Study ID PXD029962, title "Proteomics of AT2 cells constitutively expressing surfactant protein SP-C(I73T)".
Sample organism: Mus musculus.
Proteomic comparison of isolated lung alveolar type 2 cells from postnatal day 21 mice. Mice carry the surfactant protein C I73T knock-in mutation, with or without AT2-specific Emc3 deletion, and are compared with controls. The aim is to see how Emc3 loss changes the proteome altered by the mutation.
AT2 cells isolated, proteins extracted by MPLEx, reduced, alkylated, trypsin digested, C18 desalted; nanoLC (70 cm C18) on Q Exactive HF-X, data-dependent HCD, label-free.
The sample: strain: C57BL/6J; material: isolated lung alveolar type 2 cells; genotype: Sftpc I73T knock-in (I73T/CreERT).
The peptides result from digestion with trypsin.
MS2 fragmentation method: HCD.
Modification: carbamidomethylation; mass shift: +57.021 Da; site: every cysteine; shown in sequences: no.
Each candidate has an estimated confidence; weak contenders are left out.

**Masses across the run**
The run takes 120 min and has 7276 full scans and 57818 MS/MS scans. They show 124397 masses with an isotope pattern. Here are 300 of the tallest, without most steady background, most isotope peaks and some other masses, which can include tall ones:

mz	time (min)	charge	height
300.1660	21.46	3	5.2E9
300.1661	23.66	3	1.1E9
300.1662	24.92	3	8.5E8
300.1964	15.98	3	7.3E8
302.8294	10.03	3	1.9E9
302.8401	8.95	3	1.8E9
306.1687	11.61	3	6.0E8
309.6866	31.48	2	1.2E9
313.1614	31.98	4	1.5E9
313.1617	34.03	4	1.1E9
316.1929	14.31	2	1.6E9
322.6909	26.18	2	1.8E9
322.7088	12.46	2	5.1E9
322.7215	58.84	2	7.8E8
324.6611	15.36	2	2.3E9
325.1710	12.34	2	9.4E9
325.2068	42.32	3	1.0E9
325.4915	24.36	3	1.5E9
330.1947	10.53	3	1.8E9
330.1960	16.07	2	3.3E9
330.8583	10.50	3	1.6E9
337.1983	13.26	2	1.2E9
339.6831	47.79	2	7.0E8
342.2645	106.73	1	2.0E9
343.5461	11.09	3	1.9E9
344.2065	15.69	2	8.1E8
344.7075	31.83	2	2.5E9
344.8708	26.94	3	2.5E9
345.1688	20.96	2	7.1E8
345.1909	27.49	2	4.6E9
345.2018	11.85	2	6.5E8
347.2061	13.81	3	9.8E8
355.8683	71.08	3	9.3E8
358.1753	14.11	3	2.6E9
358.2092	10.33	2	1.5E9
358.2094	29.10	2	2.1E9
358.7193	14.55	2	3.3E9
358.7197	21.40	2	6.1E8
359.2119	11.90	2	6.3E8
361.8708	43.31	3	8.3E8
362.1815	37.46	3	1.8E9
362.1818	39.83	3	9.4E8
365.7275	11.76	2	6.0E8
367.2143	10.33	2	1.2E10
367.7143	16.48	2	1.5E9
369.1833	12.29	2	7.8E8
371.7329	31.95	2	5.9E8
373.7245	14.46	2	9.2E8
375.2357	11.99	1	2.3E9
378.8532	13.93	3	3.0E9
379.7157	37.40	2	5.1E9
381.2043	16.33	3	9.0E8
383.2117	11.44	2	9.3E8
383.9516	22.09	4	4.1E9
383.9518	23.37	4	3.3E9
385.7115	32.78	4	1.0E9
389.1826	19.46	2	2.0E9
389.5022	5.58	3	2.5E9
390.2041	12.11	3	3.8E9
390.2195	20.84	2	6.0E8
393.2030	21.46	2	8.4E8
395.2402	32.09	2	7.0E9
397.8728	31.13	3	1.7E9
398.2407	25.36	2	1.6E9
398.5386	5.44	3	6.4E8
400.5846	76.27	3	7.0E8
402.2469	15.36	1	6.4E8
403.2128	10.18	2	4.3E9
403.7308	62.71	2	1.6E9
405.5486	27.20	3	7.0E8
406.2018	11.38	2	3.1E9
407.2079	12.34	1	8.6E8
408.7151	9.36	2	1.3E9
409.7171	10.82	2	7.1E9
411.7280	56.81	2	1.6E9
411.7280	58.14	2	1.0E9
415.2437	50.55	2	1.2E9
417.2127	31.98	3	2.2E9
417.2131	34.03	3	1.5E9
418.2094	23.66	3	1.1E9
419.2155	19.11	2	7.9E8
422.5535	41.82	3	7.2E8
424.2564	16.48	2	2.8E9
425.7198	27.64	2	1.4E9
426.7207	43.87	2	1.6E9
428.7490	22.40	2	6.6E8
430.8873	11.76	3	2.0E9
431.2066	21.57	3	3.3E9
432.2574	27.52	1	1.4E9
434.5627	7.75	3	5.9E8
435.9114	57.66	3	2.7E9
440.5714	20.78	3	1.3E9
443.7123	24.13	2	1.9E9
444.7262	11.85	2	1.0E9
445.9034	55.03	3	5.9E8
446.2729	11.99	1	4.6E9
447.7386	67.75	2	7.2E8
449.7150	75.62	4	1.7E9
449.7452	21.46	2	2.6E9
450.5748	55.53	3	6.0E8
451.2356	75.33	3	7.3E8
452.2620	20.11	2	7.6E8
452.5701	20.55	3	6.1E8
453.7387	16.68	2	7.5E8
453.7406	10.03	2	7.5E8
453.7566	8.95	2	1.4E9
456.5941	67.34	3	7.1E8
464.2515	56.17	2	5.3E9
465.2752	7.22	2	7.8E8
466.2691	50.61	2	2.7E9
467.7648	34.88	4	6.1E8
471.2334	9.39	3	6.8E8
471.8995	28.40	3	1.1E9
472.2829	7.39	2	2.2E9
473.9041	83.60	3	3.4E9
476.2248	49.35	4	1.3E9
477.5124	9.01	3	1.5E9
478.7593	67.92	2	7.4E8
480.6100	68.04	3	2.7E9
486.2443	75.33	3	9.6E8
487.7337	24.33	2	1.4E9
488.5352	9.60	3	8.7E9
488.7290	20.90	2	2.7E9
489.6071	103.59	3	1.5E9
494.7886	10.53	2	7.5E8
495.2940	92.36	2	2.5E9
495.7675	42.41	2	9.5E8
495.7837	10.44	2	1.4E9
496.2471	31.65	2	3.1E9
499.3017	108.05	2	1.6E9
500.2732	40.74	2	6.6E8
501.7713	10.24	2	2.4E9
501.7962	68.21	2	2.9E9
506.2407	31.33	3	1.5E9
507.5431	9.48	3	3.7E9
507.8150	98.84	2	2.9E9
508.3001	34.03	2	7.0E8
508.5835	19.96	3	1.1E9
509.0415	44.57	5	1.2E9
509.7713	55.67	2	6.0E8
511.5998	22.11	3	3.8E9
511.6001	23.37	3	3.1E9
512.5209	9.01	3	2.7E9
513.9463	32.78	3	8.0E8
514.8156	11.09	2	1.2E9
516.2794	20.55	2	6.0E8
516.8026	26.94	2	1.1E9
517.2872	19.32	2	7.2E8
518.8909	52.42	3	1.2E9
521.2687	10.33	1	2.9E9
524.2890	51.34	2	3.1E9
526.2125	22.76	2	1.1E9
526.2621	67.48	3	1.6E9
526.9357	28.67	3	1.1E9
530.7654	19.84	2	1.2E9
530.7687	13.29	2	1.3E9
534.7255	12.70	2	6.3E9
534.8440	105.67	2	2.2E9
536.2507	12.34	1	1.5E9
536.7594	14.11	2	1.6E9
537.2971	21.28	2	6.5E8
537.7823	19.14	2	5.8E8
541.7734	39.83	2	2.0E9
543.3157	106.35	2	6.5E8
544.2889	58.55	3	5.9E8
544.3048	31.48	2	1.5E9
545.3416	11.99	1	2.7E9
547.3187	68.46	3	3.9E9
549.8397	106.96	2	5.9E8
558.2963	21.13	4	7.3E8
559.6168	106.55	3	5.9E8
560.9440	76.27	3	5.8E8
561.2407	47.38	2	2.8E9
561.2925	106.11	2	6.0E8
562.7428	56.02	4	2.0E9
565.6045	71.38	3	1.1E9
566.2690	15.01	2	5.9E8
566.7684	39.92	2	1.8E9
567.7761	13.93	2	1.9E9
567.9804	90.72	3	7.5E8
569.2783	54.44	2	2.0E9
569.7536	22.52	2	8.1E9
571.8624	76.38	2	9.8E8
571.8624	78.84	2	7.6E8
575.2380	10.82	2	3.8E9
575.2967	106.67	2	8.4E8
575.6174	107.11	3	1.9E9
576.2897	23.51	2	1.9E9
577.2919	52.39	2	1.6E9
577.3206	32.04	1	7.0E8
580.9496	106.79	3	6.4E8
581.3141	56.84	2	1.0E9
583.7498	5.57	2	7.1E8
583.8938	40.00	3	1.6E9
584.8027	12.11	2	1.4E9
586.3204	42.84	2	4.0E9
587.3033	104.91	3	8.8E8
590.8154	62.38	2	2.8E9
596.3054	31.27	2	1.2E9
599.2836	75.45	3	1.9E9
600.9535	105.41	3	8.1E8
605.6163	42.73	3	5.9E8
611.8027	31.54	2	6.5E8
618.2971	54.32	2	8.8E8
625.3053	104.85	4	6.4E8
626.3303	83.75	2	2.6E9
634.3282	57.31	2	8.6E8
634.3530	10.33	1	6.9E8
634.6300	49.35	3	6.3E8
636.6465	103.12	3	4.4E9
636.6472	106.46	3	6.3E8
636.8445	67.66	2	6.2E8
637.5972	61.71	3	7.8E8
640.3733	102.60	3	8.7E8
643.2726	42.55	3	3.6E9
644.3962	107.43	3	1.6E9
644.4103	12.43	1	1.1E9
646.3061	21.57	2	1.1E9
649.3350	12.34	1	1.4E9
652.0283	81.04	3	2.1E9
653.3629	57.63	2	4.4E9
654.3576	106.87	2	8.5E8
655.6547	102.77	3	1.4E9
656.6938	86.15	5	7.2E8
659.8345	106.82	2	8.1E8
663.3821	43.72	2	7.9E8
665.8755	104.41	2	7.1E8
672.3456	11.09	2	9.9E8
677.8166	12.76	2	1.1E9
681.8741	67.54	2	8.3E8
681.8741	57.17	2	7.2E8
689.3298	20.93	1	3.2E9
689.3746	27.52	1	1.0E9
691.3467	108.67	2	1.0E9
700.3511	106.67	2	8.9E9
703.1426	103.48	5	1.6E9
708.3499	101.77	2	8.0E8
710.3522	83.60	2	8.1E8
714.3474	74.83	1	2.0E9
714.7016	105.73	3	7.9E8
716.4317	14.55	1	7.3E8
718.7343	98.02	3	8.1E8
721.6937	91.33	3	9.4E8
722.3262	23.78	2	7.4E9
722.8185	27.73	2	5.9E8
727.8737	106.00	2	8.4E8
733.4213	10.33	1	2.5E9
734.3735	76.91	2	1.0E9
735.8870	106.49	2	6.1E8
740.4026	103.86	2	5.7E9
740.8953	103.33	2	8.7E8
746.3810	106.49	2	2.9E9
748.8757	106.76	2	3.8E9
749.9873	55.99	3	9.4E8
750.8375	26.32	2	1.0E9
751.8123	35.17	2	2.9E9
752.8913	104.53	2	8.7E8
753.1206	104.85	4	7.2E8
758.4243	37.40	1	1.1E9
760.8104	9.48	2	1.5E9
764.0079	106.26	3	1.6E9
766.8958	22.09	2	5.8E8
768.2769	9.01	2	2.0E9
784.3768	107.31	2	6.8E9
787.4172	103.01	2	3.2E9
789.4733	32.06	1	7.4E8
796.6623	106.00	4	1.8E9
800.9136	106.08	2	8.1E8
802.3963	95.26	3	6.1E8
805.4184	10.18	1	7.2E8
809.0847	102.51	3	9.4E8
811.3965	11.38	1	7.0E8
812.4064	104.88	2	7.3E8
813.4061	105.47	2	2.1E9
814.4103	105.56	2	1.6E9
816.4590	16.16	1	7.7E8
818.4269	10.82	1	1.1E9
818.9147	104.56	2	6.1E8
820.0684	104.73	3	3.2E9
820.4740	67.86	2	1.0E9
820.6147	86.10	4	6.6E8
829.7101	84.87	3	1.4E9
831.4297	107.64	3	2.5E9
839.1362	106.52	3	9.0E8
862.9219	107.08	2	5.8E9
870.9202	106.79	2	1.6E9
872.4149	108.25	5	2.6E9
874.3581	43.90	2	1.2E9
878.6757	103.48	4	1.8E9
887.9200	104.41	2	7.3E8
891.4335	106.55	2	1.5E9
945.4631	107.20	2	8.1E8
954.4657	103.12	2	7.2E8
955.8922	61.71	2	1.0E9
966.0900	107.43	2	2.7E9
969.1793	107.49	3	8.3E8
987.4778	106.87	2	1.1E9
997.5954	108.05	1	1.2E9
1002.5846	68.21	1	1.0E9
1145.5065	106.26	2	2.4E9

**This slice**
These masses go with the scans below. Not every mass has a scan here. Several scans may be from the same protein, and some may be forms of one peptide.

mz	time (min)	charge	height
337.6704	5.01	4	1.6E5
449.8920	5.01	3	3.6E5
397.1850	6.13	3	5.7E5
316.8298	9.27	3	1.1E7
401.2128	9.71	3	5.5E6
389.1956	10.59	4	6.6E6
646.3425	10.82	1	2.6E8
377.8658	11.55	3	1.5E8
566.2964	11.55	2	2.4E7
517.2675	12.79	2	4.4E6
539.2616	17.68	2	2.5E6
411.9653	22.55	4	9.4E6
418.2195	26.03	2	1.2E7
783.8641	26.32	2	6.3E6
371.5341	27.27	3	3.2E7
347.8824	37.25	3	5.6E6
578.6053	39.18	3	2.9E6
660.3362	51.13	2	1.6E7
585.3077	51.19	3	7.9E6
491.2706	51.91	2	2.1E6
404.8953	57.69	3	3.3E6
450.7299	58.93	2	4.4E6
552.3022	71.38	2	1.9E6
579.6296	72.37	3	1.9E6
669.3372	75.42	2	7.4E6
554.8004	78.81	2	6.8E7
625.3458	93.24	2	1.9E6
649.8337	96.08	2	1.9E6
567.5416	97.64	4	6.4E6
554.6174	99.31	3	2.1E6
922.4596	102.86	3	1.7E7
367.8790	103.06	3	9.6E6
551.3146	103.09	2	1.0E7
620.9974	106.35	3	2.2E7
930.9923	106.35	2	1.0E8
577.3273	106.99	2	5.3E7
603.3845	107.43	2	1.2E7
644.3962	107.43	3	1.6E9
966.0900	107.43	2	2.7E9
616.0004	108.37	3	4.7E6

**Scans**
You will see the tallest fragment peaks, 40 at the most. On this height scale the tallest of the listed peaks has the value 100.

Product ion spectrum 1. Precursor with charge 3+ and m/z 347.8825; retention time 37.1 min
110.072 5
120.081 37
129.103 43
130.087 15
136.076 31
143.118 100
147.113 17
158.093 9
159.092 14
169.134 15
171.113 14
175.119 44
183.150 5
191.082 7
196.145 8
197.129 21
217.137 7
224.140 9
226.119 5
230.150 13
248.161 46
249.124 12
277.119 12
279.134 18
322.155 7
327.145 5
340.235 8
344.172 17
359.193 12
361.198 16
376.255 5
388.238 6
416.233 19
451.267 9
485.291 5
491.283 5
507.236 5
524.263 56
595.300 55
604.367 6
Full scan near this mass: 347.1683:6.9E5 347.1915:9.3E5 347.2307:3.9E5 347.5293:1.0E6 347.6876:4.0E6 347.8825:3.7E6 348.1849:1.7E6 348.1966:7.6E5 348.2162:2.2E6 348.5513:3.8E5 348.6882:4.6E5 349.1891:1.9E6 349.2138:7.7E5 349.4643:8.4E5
Assignment: QLPVLDKTK
Probability: 0.99
Alternative assignments: n/a
Fragment ions: 147.113: y1; 248.161: y2; 376.255: y3; 491.283: y4; 604.367: y5; 129.103: y1-H2O; 130.087: y1-NH3; 230.150: y2-H2O; 224.140: b2-H2O

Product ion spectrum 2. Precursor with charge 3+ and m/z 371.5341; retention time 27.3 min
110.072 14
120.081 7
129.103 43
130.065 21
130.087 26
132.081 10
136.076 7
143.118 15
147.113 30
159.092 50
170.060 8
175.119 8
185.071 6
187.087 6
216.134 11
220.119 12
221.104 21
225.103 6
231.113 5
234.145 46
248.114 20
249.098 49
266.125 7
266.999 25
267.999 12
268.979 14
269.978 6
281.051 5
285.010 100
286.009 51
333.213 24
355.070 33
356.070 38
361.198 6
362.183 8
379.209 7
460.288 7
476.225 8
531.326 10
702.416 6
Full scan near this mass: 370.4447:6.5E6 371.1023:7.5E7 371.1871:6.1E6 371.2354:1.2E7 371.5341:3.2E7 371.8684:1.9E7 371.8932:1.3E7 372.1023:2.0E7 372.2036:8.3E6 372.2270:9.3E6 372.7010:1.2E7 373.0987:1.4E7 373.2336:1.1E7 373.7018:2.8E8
Assignment: QHINTWVSK
Probability: 0.99
Alternative assignments: n/a
Fragment ions: 147.113: y1; 234.145: y2; 333.213: y3; 266.125: b2; 379.209: b3; 129.103: y1-H2O; 130.087: y1-NH3; 216.134: y2-H2O; 248.114: b2-H2O; 249.098: b2-NH3; 361.198: b3-H2O; 362.183: b3-NH3; 476.225: b4-NH3; 110.072: immonium H; 159.092: immonium W

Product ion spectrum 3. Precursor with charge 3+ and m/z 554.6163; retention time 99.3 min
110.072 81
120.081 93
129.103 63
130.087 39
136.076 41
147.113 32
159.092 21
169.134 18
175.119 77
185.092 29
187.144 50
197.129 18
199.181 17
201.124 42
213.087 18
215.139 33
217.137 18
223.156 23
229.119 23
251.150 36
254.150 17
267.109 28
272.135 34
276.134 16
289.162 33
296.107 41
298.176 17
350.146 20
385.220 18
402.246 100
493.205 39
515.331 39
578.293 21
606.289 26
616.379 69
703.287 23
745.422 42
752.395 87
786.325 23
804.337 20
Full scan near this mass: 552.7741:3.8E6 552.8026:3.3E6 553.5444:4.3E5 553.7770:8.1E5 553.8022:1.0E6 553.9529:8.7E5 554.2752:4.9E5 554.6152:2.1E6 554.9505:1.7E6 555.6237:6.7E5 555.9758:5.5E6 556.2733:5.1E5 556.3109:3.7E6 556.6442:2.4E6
Assignment: CYLHETLETIINR
Probability: 0.99
Alternative assignments: n/a
Fragment ions: 175.119: y1; 289.162: y2; 402.246: y3; 515.331: y4; 616.379: y5; 745.422: y6; 703.287: b5; 804.337: b6; 272.135: y2-NH3; 385.220: y3-NH3; 786.325: b6-H2O; 296.107: a2; 187.144: internal TL-CO; 197.129: internal TL-H2O; 215.139: internal TL; 223.156: internal LH-CO; 251.150: internal LH; 267.109: internal HE; 110.072: immonium H; 136.076: immonium Y

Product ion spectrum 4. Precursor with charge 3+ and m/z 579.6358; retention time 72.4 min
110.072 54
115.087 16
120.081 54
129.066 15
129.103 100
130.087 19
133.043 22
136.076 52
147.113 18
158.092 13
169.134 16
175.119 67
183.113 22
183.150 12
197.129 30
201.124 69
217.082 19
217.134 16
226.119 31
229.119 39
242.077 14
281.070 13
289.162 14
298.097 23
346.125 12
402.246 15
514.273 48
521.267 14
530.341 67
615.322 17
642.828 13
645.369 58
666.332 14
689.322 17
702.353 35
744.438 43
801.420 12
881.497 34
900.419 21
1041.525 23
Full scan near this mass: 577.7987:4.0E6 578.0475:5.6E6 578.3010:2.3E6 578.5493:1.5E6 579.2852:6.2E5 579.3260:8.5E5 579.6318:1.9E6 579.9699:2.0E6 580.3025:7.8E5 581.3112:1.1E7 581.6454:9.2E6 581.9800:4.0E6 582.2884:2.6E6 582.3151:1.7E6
Assignment: [-17.0265]-QLLDSGVCHVDKLNR
Probability: 0.90
Alternative assignments: n/a
Fragment ions: 175.119: y1; 289.162: y2; 402.246: y3; 530.341: y4; 645.369: y5; 744.438: y6; 881.497: y7; 1041.525: y8; 521.267: y8++; 642.828: y11++; 158.092: y1-NH3; 197.129: a2; 110.072: immonium H; 133.043: immonium C(cam)

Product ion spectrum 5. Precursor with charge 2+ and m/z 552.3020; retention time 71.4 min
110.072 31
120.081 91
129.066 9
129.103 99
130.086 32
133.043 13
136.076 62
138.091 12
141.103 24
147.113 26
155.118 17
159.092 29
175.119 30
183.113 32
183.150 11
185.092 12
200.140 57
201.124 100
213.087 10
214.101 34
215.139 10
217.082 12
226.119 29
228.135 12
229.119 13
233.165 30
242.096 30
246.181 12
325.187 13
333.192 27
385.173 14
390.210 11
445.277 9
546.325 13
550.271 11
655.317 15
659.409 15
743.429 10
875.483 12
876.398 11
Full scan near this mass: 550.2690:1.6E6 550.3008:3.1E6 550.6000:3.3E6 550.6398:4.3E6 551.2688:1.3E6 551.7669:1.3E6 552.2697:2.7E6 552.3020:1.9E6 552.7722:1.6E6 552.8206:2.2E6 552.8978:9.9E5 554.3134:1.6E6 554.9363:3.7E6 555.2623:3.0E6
Assignment: DLSELTAQVK
Probability: 0.99
Alternative assignments: n/a
Fragment ions: 147.113: y1; 246.181: y2; 445.277: y4; 546.325: y5; 659.409: y6; 875.483: y8; 229.119: b2; 129.103: y1-H2O; 130.086: y1-NH3; 201.124: a2

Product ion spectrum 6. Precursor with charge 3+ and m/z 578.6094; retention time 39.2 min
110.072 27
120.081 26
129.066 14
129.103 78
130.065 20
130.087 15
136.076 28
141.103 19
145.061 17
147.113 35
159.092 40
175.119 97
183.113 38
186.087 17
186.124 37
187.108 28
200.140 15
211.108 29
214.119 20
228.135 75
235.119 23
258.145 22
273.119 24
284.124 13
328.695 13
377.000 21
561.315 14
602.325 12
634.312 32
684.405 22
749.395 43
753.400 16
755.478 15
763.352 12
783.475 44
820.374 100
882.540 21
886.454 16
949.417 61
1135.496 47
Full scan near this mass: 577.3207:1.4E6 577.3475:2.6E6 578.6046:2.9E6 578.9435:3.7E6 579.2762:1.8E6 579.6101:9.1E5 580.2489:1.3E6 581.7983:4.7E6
Assignment: INVSGQWEGECNGKR
Probability: 0.99
Alternative assignments: n/a
Fragment ions: 175.119: y1; 634.312: y5; 763.352: y6; 820.374: y7; 949.417: y8; 1135.496: y9; 228.135: b2; 211.108: b2-NH3; 200.140: a2; 145.061: internal SG; 186.087: internal GQ; 186.124: internal GK; 187.108: internal VS; 214.119: internal NV; 273.119: internal SGQ; 159.092: immonium W

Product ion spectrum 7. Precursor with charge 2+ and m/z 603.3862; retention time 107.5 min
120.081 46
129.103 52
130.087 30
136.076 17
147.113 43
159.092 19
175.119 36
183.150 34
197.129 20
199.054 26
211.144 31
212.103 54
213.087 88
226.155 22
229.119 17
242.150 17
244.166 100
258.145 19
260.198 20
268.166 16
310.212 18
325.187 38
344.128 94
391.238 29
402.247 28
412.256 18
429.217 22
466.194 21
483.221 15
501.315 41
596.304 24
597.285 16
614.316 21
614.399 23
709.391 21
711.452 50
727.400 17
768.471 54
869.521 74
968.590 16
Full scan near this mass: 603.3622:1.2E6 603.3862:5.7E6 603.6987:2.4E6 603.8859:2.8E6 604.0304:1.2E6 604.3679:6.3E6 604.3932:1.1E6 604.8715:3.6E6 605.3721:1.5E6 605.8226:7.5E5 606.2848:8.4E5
Assignment: LPNIQAVLLPK
Probability: 0.55
Alternative assignments: n/a
Fragment ions: 147.113: y1; 244.166: y2; 211.144: b2; 325.187: b3; 129.103: y1-H2O; 130.087: y1-NH3; 226.155: y2-H2O; 183.150: a2; 412.256: internal IQAV

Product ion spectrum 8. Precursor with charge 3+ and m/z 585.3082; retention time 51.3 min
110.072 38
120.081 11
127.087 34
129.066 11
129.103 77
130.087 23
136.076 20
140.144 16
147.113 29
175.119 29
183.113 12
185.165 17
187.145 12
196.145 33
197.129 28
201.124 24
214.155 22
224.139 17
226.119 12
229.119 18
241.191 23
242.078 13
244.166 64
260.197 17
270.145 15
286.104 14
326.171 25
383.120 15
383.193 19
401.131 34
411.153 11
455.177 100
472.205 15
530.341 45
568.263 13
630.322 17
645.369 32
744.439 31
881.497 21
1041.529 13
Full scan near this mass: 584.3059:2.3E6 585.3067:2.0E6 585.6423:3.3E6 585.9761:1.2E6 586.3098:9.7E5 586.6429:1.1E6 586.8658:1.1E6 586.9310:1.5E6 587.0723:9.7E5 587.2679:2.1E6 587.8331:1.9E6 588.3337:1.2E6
Relative to scan 4, the neutral mass is about 17.02 Da heavier. The peaks in common include that scan's y1, y4, y5, y6, y7 and y8.
Assignment: QLLDSGVCHVDKLNR
Probability: 0.90
Alternative assignments: n/a
Fragment ions: 175.119: y1; 530.341: y4; 645.369: y5; 744.439: y6; 881.497: y7; 1041.529: y8; 224.139: b2-H2O; 214.155: a2; 110.072: immonium H

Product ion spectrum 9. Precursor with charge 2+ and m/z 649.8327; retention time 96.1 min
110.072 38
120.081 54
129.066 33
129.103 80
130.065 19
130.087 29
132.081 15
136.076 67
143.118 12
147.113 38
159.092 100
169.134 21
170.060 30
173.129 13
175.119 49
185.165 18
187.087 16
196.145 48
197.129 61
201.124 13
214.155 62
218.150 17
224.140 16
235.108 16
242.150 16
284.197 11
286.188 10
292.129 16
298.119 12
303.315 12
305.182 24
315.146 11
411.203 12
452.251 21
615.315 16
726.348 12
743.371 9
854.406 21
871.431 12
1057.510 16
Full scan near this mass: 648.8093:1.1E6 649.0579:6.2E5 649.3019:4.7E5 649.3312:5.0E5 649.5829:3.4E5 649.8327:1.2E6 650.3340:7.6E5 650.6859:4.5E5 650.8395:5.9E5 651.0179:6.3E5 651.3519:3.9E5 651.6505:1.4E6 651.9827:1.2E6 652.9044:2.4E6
Assignment: QIWQQYFSAK
Probability: 0.99
Alternative assignments: n/a
Fragment ions: 147.113: y1; 218.150: y2; 305.182: y3; 452.251: y4; 615.315: y5; 743.371: y6; 871.431: y7; 1057.510: y8; 242.150: b2; 129.103: y1-H2O; 130.087: y1-NH3; 201.124: y2-NH3; 726.348: y6-NH3; 854.406: y7-NH3; 224.140: b2-H2O; 411.203: b3-NH3; 214.155: a2; 235.108: internal FS; 292.129: internal QY; 315.146: internal WQ; 120.081: immonium F; 136.076: immonium Y; 159.092: immonium W

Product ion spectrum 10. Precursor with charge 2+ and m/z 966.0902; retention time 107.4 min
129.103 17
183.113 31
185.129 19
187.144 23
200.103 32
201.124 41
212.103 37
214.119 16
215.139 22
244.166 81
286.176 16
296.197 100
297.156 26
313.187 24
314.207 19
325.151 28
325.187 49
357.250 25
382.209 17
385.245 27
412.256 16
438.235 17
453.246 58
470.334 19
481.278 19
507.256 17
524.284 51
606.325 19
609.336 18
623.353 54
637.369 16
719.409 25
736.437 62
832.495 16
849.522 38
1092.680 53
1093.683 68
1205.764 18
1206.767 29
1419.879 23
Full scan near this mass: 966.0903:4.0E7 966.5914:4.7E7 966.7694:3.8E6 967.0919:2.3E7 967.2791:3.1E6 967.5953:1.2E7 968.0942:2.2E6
Assignment: VTIAQGGVLPNIQAVLLPK
Probability: 0.90
Alternative assignments: n/a
Fragment ions: 244.166: y2; 357.250: y3; 470.334: y4; 1092.680: y10; 1205.764: y11; 201.124: b2; 314.207: b3; 385.245: b4; 129.103: y1-H2O; 183.113: b2-H2O; 296.197: b3-H2O; 609.336: b7-H2O; 214.119: internal GGV; 286.176: internal TIA; 313.187: internal IAQ; 325.187: internal LPN; 412.256: internal IQAV; 453.246: internal PNIQ; 524.284: internal PNIQA; 623.353: internal PNIQAV; 1093.683: y10 isotope

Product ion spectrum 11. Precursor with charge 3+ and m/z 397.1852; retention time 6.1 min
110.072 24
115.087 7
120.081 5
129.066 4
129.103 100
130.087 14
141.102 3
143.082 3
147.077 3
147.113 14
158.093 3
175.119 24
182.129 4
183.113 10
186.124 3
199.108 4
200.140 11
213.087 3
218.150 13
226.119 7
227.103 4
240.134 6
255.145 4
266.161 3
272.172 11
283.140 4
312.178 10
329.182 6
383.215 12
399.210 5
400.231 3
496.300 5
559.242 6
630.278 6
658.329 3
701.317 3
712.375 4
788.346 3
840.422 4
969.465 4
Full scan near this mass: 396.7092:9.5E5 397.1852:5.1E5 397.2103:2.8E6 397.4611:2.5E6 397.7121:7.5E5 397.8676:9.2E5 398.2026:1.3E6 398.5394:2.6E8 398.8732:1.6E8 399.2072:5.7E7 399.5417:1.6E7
Assignment: QVSSSAACHSR
Probability: 0.98
Alternative assignments: n/a
Fragment ions: 175.119: y1; 399.210: y3; 559.242: y4; 630.278: y5; 701.317: y6; 788.346: y7; 158.093: y1-NH3; 200.140: a2; 110.072: immonium H

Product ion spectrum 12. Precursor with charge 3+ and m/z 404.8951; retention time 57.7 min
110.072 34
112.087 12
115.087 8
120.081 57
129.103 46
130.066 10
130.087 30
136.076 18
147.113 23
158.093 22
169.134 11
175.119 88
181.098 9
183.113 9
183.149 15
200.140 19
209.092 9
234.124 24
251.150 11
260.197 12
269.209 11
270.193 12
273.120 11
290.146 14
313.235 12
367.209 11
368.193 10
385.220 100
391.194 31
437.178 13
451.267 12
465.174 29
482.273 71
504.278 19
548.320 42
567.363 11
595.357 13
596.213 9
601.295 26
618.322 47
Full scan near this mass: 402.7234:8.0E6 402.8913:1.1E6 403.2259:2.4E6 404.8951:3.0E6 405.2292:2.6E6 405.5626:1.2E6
Assignment: RLDPINLTDR
Probability: 0.99
Alternative assignments: n/a
Fragment ions: 175.119: y1; 290.146: y2; 391.194: y3; 504.278: y4; 618.322: y5; 270.193: b2; 385.220: b3; 482.273: b4; 595.357: b5; 158.093: y1-NH3; 273.120: y2-NH3; 601.295: y5-NH3; 367.209: b3-H2O; 368.193: b3-NH3; 567.363: a5; 112.087: immonium R-NH3

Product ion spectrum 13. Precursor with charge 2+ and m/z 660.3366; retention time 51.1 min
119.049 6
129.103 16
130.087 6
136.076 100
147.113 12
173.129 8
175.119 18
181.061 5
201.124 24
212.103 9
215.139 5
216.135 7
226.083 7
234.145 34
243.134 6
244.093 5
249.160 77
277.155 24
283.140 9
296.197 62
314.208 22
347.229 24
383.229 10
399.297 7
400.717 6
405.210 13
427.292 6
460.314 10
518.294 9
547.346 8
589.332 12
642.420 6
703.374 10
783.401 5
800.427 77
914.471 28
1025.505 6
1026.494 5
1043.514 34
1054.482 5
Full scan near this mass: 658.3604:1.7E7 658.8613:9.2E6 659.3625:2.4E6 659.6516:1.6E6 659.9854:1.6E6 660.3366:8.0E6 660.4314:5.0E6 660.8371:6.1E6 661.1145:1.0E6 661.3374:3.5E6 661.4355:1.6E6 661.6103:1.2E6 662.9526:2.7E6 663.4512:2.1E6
Assignment: YLENPNALTER
Probability: 0.99
Alternative assignments: n/a
Fragment ions: 175.119: y1; 405.210: y3; 518.294: y4; 589.332: y5; 703.374: y6; 800.427: y7; 400.717: y7++; 914.471: y8; 1043.514: y9; 277.155: b2; 783.401: y7-NH3; 1025.505: y9-H2O; 1026.494: y9-NH3; 249.160: a2; 212.103: internal NP; 215.139: internal LT; 226.083: internal EN-H2O; 243.134: internal LE; 244.093: internal EN; 283.140: internal PNA; 136.076: immonium Y

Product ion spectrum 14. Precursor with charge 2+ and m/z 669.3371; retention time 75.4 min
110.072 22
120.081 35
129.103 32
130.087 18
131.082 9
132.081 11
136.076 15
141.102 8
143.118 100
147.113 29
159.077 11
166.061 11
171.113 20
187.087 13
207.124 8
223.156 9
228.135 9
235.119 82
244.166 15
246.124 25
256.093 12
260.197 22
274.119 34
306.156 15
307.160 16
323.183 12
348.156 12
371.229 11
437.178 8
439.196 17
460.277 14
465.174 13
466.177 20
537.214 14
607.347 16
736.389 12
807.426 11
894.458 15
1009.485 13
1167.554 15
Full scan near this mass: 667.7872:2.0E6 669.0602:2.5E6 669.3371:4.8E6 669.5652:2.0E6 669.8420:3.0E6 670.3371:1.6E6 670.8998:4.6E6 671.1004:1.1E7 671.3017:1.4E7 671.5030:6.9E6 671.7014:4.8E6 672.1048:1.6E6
Assignment: GIGTDSAEFAELK
Probability: 0.99
Alternative assignments: n/a
Fragment ions: 147.113: y1; 260.197: y2; 460.277: y4; 607.347: y5; 736.389: y6; 807.426: y7; 894.458: y8; 1009.485: y9; 1167.554: y11; 171.113: b2; 228.135: b3; 129.103: y1-H2O; 130.087: y1-NH3; 371.229: y3-H2O; 143.118: a2; 131.082: internal GT-CO; 159.077: internal GT; 348.156: internal AEF; 120.081: immonium F

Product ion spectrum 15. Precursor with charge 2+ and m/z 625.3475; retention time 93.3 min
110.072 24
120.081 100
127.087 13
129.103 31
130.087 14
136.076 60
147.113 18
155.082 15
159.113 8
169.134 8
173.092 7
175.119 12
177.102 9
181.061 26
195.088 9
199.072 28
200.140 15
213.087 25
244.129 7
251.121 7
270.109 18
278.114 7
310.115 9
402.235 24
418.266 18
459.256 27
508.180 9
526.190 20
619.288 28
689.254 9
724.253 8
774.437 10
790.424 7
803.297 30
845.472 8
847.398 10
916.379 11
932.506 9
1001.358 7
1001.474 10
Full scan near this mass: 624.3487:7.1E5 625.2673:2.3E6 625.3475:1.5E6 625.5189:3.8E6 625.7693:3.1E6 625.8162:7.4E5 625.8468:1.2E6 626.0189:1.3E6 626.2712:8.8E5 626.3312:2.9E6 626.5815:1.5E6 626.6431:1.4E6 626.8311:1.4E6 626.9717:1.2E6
Assignment: IGFSAADAVTGLK
Probability: 0.90
Alternative assignments: n/a
Fragment ions: 147.113: y1; 418.266: y4; 774.437: y8; 845.472: y9; 932.506: y10; 129.103: y1-H2O; 130.087: y1-NH3; 120.081: immonium F

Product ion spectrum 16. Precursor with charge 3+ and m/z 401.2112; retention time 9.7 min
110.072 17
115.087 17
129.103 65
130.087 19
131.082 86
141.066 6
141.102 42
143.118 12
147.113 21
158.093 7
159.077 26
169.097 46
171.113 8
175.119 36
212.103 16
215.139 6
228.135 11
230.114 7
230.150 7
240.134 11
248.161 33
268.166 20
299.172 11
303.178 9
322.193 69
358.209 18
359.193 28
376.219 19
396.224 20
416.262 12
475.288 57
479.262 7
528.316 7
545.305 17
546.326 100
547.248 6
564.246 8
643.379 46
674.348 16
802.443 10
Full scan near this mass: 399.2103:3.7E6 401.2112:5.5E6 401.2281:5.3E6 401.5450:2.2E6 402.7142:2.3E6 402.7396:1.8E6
Assignment: AAQEKEELQR
Probability: 0.90
Alternative assignments: n/a
Fragment ions: 175.119: y1; 303.178: y2; 416.262: y3; 545.305: y4; 674.348: y5; 802.443: y6; 158.093: y1-NH3; 115.087: a2

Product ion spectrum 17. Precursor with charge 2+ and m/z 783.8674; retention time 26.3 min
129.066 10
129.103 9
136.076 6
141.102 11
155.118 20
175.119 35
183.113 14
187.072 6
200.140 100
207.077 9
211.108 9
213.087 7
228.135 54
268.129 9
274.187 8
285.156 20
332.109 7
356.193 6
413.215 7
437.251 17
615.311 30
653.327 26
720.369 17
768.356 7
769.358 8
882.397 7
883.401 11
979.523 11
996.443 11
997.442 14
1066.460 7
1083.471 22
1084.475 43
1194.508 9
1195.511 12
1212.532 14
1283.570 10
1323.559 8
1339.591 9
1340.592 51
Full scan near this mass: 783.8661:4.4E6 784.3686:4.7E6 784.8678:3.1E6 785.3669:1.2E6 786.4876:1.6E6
Assignment: NIGAQSNNDSEYVR
Probability: 0.90
Alternative assignments: n/a
Fragment ions: 175.119: y1; 274.187: y2; 437.251: y3; 653.327: y5; 768.356: y6; 882.397: y7; 996.443: y8; 1083.471: y9; 1339.591: y12; 228.135: b2; 285.156: b3; 356.193: b4; 1194.508: y10-NH3; 211.108: b2-NH3; 268.129: b3-NH3; 200.140: a2; 129.066: internal GA; 332.109: internal DSE; 136.076: immonium Y; 1195.511: y10-NH3 isotope

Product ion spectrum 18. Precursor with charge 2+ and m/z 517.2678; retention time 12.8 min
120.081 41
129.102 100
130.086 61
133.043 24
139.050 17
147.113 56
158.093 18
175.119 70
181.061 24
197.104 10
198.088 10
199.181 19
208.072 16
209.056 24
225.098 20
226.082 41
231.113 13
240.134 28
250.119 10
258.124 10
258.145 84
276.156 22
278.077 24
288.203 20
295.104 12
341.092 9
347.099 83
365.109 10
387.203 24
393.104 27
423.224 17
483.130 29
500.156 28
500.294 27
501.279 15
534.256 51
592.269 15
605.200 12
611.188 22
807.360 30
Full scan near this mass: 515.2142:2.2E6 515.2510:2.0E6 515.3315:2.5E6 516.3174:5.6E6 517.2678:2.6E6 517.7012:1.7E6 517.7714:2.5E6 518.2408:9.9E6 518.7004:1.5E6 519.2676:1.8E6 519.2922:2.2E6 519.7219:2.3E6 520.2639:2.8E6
Assignment: LLSQSESNR
Probability: 0.75
Alternative assignments: n/a
Fragment ions: 175.119: y1; 592.269: y5; 807.360: y7; 158.093: y1-NH3; 199.181: a2

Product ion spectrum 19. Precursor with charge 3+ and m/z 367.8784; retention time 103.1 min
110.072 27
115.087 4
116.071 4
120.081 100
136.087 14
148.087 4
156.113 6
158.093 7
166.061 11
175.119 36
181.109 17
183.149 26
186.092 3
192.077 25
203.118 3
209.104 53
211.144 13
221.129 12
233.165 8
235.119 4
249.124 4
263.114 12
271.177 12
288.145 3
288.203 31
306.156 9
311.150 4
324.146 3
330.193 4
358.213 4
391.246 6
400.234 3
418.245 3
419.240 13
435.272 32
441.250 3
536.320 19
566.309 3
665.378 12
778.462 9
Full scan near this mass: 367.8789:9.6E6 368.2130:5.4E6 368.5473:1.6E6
Assignment: AHPLFTFLR
Probability: 0.99
Alternative assignments: n/a
Fragment ions: 175.119: y1; 288.203: y2; 435.272: y3; 536.320: y4; 209.104: b2; 306.156: b3; 419.240: b4; 566.309: b5; 158.093: y1-NH3; 271.177: y2-NH3; 418.245: y3-NH3; 665.378: y5-H2O; 778.462: y6-H2O; 288.145: b3-H2O; 181.109: a2; 391.246: a4; 183.149: internal PL-CO; 211.144: internal PL; 221.129: internal FT-CO; 235.119: internal HP; 249.124: internal FT; 358.213: internal PLF; 110.072: immonium H; 120.081: immonium F

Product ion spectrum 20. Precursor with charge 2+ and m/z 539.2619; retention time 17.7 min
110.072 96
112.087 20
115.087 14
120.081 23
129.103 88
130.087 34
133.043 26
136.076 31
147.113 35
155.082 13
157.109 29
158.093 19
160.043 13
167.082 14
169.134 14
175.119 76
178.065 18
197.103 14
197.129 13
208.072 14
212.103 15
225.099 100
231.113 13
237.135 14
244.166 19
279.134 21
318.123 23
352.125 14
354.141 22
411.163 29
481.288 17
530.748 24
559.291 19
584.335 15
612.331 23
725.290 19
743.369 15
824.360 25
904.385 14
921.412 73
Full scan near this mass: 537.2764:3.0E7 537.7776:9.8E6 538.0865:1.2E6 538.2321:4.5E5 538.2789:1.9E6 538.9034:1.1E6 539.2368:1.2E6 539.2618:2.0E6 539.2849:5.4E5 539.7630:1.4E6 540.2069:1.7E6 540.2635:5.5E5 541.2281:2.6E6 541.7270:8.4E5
Assignment: RPVQMMCR
Probability: 0.99
Alternative assignments: n/a
Fragment ions: 175.119: y1; 725.290: y5; 824.360: y6; 921.412: y7; 481.288: b4; 612.331: b5; 743.369: b6; 157.109: y1-H2O; 158.093: y1-NH3; 318.123: y2-NH3; 904.385: y7-NH3; 237.135: b2-NH3; 584.335: a5; 530.748: precursor-NH3++; 112.087: immonium R-NH3; 133.043: immonium C(cam)

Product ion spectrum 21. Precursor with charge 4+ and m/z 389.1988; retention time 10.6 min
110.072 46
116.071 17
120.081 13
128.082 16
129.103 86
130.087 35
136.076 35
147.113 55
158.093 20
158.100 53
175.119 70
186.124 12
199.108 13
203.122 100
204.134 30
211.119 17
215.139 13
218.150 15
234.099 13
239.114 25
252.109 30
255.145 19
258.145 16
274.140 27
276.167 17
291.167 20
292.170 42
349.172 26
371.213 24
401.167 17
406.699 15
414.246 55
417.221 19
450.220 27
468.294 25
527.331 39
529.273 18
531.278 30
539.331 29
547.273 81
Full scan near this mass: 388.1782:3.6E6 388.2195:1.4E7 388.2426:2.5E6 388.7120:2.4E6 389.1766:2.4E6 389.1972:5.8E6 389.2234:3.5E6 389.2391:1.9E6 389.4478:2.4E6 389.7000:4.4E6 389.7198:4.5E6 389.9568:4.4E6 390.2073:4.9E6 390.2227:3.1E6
Assignment: RKEDPADPEVNQR
Probability: 0.90
Alternative assignments: n/a
Fragment ions: 175.119: y1; 417.221: y3; 414.246: b3; 529.273: b4; 406.699: b7++; 158.093: y1-NH3

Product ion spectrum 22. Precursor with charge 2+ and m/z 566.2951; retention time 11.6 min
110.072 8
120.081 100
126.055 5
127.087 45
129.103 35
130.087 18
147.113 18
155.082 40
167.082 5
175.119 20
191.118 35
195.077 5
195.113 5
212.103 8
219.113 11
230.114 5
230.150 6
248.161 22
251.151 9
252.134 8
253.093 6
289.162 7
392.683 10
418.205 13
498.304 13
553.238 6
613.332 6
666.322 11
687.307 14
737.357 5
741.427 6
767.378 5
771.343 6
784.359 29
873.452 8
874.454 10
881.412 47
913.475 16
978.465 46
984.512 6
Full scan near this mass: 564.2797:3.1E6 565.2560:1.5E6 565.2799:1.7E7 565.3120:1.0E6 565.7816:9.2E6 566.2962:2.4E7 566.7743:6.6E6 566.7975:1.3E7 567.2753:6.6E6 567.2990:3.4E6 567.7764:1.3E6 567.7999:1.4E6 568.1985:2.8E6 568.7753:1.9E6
Assignment: FAGDKDHLTK
Probability: 0.99
Alternative assignments: n/a
Fragment ions: 147.113: y1; 248.161: y2; 498.304: y4; 613.332: y5; 741.427: y6; 913.475: y8; 984.512: y9; 219.113: b2; 771.343: b7; 129.103: y1-H2O; 130.087: y1-NH3; 230.150: y2-H2O; 191.118: a2; 110.072: immonium H; 120.081: immonium F

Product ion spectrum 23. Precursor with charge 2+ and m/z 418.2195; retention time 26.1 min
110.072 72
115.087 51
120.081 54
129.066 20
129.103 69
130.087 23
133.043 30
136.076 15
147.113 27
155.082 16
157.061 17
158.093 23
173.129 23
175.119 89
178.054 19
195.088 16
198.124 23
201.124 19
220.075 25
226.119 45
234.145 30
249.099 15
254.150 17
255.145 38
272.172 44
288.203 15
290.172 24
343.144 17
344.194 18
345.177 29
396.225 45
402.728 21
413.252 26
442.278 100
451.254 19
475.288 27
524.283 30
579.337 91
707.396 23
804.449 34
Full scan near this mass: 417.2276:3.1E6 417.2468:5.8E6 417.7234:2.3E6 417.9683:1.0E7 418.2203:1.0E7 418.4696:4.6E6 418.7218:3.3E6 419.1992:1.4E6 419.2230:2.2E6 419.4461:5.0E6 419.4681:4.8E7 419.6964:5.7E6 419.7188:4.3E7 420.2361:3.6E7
Assignment: CSLLQSK
Probability: 0.90
Alternative assignments: n/a
Fragment ions: 147.113: y1; 234.145: y2; 475.288: y4; 129.103: y1-H2O; 130.087: y1-NH3; 344.194: y3-H2O; 345.177: y3-NH3; 343.144: b3-H2O; 133.043: a1; 220.075: a2

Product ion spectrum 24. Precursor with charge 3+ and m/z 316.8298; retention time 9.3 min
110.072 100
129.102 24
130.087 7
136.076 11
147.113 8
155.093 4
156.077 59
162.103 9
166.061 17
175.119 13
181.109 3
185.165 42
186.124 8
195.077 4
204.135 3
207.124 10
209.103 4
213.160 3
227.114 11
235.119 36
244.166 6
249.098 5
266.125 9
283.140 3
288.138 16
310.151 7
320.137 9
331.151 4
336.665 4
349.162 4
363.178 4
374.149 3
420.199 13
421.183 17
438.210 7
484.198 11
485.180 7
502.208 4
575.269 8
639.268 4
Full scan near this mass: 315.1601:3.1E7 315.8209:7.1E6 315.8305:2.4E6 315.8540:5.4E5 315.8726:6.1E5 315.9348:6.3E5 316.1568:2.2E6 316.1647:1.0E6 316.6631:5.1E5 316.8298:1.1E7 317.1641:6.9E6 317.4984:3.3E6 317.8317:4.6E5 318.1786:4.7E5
Assignment: LVPHQM[+15.9949]AH
Probability: 0.99
Alternative assignments: n/a
Fragment ions: 156.077: y1; 227.114: y2; 374.149: y3; 502.208: y4; 639.268: y5; 320.137: y5++; 213.160: b2; 209.103: y2-H2O; 310.151: y3-CH4SO; 438.210: y4-CH4SO; 484.198: y4-H2O; 485.180: y4-NH3; 575.269: y5-CH4SO; 288.138: y5-CH4SO++; 185.165: a2; 207.124: internal PH-CO; 235.119: internal PH; 266.125: internal HQ; 363.178: internal PHQ; 110.072: immonium H

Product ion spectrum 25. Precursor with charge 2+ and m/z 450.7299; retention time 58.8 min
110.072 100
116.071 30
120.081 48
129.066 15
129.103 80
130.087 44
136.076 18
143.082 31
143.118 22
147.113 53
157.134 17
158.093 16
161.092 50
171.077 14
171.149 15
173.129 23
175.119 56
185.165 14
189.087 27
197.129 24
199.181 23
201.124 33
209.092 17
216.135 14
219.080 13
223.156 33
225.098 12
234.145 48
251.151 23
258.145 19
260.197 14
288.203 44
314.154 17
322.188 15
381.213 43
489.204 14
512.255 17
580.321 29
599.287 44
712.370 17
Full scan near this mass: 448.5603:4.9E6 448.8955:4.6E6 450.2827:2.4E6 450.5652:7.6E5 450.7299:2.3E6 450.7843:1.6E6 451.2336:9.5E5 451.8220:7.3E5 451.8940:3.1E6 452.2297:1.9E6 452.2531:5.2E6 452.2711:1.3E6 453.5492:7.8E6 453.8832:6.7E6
Assignment: TSLSMFSK
Probability: 0.99
Alternative assignments: n/a
Fragment ions: 147.113: y1; 234.145: y2; 381.213: y3; 512.255: y4; 599.287: y5; 712.370: y6; 189.087: b2; 129.103: y1-H2O; 130.087: y1-NH3; 216.135: y2-H2O; 171.077: b2-H2O; 161.092: a2; 120.081: immonium F

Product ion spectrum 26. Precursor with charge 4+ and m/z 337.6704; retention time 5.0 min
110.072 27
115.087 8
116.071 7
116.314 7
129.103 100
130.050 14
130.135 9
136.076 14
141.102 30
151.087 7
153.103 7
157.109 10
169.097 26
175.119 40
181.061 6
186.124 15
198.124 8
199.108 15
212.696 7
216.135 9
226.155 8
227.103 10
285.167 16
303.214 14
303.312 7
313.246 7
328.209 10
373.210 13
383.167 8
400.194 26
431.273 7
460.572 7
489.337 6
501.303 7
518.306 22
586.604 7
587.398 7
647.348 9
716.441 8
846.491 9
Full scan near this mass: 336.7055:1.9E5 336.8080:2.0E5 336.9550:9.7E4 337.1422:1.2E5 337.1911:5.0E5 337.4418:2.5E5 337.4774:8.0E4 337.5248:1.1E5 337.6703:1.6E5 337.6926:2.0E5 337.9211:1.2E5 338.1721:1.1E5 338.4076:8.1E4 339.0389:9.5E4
Assignment: RQDVDSESQKR
Probability: 0.99
Alternative assignments: n/a
Fragment ions: 175.119: y1; 303.214: y2; 431.273: y3; 518.306: y4; 647.348: y5; 285.167: b2; 400.194: b3; 157.109: y1-H2O; 383.167: b3-NH3

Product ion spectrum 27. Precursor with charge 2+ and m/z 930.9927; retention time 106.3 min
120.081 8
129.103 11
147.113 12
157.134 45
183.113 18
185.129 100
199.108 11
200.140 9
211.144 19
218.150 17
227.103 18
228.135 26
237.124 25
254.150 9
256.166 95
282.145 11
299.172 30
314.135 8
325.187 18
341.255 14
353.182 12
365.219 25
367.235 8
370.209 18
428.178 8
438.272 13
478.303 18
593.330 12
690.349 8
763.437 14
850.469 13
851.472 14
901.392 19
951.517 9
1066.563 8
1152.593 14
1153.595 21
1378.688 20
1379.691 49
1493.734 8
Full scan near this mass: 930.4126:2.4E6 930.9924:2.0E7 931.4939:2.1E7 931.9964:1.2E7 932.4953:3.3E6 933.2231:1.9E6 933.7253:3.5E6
Assignment: LAALNPESNTSGLDIFAK
Probability: 0.98
Alternative assignments: n/a
Fragment ions: 147.113: y1; 218.150: y2; 365.219: y3; 478.303: y4; 593.330: y5; 763.437: y7; 850.469: y8; 951.517: y9; 1152.593: y11; 1378.688: y13; 185.129: b2; 256.166: b3; 129.103: y1-H2O; 200.140: y2-H2O; 157.134: a2; 199.108: internal PE-CO; 227.103: internal PE; 228.135: internal LN; 299.172: internal ALN; 314.135: internal PES; 325.187: internal LNP; 370.209: internal AALN; 428.178: internal NPES; 120.081: immonium F; 851.472: y8 isotope

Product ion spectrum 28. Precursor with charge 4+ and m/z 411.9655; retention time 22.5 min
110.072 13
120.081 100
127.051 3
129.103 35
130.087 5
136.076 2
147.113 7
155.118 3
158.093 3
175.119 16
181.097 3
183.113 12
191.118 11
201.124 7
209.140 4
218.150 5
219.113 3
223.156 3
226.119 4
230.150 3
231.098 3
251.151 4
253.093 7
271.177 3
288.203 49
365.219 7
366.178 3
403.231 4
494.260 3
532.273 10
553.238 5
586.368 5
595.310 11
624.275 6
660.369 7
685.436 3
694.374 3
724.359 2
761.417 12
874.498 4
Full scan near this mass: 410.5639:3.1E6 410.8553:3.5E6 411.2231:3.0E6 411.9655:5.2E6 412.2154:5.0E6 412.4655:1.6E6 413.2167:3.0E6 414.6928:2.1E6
Compared with scan 22, this peptide measures about 513.26 Da heavier. Shared peaks include that scan's b2. Shifted by that mass: that scan's y1 to 660.369 (y5 here), y2 to 761.417 (y6 here).
Assignment: FAGDKDHLTKEDLR
Probability: 0.99
Alternative assignments: n/a
Fragment ions: 175.119: y1; 288.203: y2; 403.231: y3; 532.273: y4; 660.369: y5; 761.417: y6; 874.498: y7; 219.113: b2; 158.093: y1-NH3; 271.177: y2-NH3; 191.118: a2; 223.156: internal HL-CO; 230.150: internal TK; 251.151: internal HL; 253.093: internal DH; 366.178: internal DHL; 110.072: immonium H; 120.081: immonium F

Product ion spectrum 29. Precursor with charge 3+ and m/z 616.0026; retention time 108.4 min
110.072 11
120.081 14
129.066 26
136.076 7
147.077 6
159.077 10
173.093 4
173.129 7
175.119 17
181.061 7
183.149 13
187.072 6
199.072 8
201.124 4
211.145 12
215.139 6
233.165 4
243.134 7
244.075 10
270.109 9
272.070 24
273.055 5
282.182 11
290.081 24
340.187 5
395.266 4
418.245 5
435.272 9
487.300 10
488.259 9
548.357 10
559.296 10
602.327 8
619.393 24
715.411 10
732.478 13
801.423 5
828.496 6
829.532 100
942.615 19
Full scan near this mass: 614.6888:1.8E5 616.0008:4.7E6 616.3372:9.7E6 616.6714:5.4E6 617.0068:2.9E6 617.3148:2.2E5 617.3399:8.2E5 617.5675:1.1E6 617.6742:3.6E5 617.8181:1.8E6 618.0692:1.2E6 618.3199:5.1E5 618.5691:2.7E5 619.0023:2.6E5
Assignment: DATVLSFFHILN[+0.9840]GAALR
Probability: 0.90
Alternative assignments: n/a
Fragment ions: 175.119: y1; 487.300: y5; 602.327: y6; 715.411: y7; 828.496: y8; 187.072: b2; 270.109: b3-H2O; 159.077: a2; 110.072: immonium H; 120.081: immonium F

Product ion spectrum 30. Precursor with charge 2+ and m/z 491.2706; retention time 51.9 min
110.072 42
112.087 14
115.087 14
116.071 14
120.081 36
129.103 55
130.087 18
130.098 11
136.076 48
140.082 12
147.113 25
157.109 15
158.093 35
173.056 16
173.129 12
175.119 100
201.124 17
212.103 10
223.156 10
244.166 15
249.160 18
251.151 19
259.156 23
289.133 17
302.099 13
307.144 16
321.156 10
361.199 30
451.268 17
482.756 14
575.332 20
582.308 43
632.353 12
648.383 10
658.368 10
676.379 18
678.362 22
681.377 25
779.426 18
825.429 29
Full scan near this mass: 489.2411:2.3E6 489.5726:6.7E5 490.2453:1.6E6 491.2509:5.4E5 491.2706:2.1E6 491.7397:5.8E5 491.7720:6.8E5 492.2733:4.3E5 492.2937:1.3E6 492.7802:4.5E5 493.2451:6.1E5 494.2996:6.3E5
Assignment: RFSLATMR
Probability: 0.99
Alternative assignments: n/a
Fragment ions: 175.119: y1; 678.362: y6; 825.429: y7; 575.332: b5; 676.379: b6; 157.109: y1-H2O; 158.093: y1-NH3; 289.133: y2-NH3; 658.368: b6-H2O; 648.383: a6; 482.756: precursor-NH3++; 112.087: immonium R-NH3; 120.081: immonium F

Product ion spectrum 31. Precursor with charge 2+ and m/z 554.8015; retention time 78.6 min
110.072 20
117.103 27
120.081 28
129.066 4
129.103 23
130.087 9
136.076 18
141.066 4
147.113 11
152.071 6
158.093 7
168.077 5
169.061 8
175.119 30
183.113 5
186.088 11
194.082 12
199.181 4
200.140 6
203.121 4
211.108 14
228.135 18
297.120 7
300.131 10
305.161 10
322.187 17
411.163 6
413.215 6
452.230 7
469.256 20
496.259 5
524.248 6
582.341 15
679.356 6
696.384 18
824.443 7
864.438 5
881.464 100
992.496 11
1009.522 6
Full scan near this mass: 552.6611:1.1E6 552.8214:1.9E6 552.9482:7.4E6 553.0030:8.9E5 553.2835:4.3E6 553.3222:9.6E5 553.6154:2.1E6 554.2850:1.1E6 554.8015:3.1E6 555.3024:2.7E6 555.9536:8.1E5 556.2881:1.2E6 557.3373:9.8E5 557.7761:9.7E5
Assignment: VQGQNLFFR
Probability: 0.99
Alternative assignments: n/a
Fragment ions: 175.119: y1; 322.187: y2; 469.256: y3; 582.341: y4; 696.384: y5; 824.443: y6; 881.464: y7; 1009.522: y8; 228.135: b2; 413.215: b4; 158.093: y1-NH3; 305.161: y2-NH3; 452.230: y3-NH3; 679.356: y5-NH3; 864.438: y7-NH3; 992.496: y8-NH3; 211.108: b2-NH3; 200.140: a2; 186.088: internal QG; 300.131: internal GQN; 120.081: immonium F

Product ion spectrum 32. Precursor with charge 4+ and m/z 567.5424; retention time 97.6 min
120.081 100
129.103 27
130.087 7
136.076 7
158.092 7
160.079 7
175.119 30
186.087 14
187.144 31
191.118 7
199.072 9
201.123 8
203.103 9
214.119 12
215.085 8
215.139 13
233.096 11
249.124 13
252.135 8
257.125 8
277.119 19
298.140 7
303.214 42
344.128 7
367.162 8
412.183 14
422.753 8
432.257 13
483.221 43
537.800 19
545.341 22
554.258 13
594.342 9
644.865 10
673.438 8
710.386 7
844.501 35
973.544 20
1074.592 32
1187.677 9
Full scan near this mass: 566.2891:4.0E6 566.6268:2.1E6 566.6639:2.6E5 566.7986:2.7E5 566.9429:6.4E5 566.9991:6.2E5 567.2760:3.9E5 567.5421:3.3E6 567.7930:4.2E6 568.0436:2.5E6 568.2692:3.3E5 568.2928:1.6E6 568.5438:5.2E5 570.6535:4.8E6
Assignment: ESVNAAFEMTLTEGNKLEKR
Probability: 0.99
Alternative assignments: n/a
Fragment ions: 175.119: y1; 303.214: y2; 432.257: y3; 545.341: y4; 673.438: y5; 844.501: y7; 422.753: y7++; 973.544: y8; 1074.592: y9; 537.800: y9++; 1187.677: y10; 594.342: y10++; 644.865: y11++; 710.386: y12++; 158.092: y1-NH3; 199.072: b2-H2O; 298.140: b3-H2O; 412.183: b4-H2O; 483.221: b5-H2O; 554.258: b6-H2O; 186.087: internal NA; 187.144: internal TL-CO; 214.119: internal VN; 215.085: internal MT-H2O; 215.139: internal TL; 233.096: internal MT; 249.124: internal FE-CO; 257.125: internal NAA; 277.119: internal FE; 120.081: immonium F

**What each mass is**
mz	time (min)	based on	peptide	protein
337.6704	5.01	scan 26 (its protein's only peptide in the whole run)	RQDVDSESQKR	Zc3h13 (rests on one peptide)
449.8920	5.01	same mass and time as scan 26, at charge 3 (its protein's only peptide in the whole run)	RQDVDSESQKR	Zc3h13 (rests on one peptide)
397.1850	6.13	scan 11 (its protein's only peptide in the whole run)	QVSSSAACHSR	Prmt7 (rests on one peptide)
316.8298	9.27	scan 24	LVPHQM[+15.9949]AH	Cox5b
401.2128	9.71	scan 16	AAQEKEELQR	Ccdc39
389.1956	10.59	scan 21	RKEDPADPEVNQR	Kank2
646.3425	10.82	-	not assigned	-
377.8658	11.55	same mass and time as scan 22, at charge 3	FAGDKDHLTK	S100a10
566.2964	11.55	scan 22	FAGDKDHLTK	S100a10
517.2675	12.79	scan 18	LLSQSESNR (uncertain)	Cep128, if the peptide is right
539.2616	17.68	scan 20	RPVQMMCR	Serpinb9
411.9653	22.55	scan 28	FAGDKDHLTKEDLR	S100a10
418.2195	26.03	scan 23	CSLLQSK	Svil
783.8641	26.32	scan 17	NIGAQSNNDSEYVR	Cyp4v2
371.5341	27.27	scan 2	QHINTWVSK	Serpinb9
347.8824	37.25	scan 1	QLPVLDKTK	Map1lc3a (or a close relative)
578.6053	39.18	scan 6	INVSGQWEGECNGKR	Crk
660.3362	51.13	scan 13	YLENPNALTER	Kank2
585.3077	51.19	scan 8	QLLDSGVCHVDKLNR	Kank2
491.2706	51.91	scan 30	RFSLATMR	Cyp2b10 (or a close relative)
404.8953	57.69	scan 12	RLDPINLTDR	RtcA
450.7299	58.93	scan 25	TSLSMFSK	Snx2
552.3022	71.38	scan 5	DLSELTAQVK	Cep128
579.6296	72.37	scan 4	[-17.0265]-QLLDSGVCHVDKLNR	Kank2
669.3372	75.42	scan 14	GIGTDSAEFAELK	Clip1
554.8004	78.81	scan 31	VQGQNLFFR	Abhd14b
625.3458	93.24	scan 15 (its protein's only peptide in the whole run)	IGFSAADAVTGLK	Slc33a1 (rests on one peptide)
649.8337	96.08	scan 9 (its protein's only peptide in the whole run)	QIWQQYFSAK	Atpaf1 (rests on one peptide)
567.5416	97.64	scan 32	ESVNAAFEMTLTEGNKLEKR	Echs1
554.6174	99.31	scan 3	CYLHETLETIINR	Prkag1
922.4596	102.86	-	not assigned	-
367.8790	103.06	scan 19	AHPLFTFLR	Gpx1
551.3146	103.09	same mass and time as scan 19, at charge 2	AHPLFTFLR	Gpx1
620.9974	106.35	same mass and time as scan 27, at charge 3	LAALNPESNTSGLDIFAK	Clic1
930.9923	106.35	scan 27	LAALNPESNTSGLDIFAK	Clic1
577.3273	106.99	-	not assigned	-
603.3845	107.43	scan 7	LPNIQAVLLPK (uncertain)	H2aj (or a close relative), if the peptide is right
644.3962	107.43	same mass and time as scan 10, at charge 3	VTIAQGGVLPNIQAVLLPK	H2aj (or a close relative)
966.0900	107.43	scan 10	VTIAQGGVLPNIQAVLLPK	H2aj (or a close relative)
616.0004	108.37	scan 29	DATVLSFFHILN[+0.9840]GAALR	Lrpprc

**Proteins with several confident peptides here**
- Scans 2 and 20: 2 peptides of Leukocyte elastase inhibitor (Serpinb9, O08797). These scans cover residues 130-138 and 193-200 of its 374 residues.
- Scans 4, 8, 13 and 21: 3 peptides of KN motif and ankyrin repeat domain-containing protein 2 (Kank2, Q8BX02). These scans cover residues 478-490, 596-606 and 677-691 of its 843 residues.
- Scans 22 and 28: 2 peptides of Protein S100-A10 (S100a10, P08207). These scans cover residues 19-32 of its 97 residues.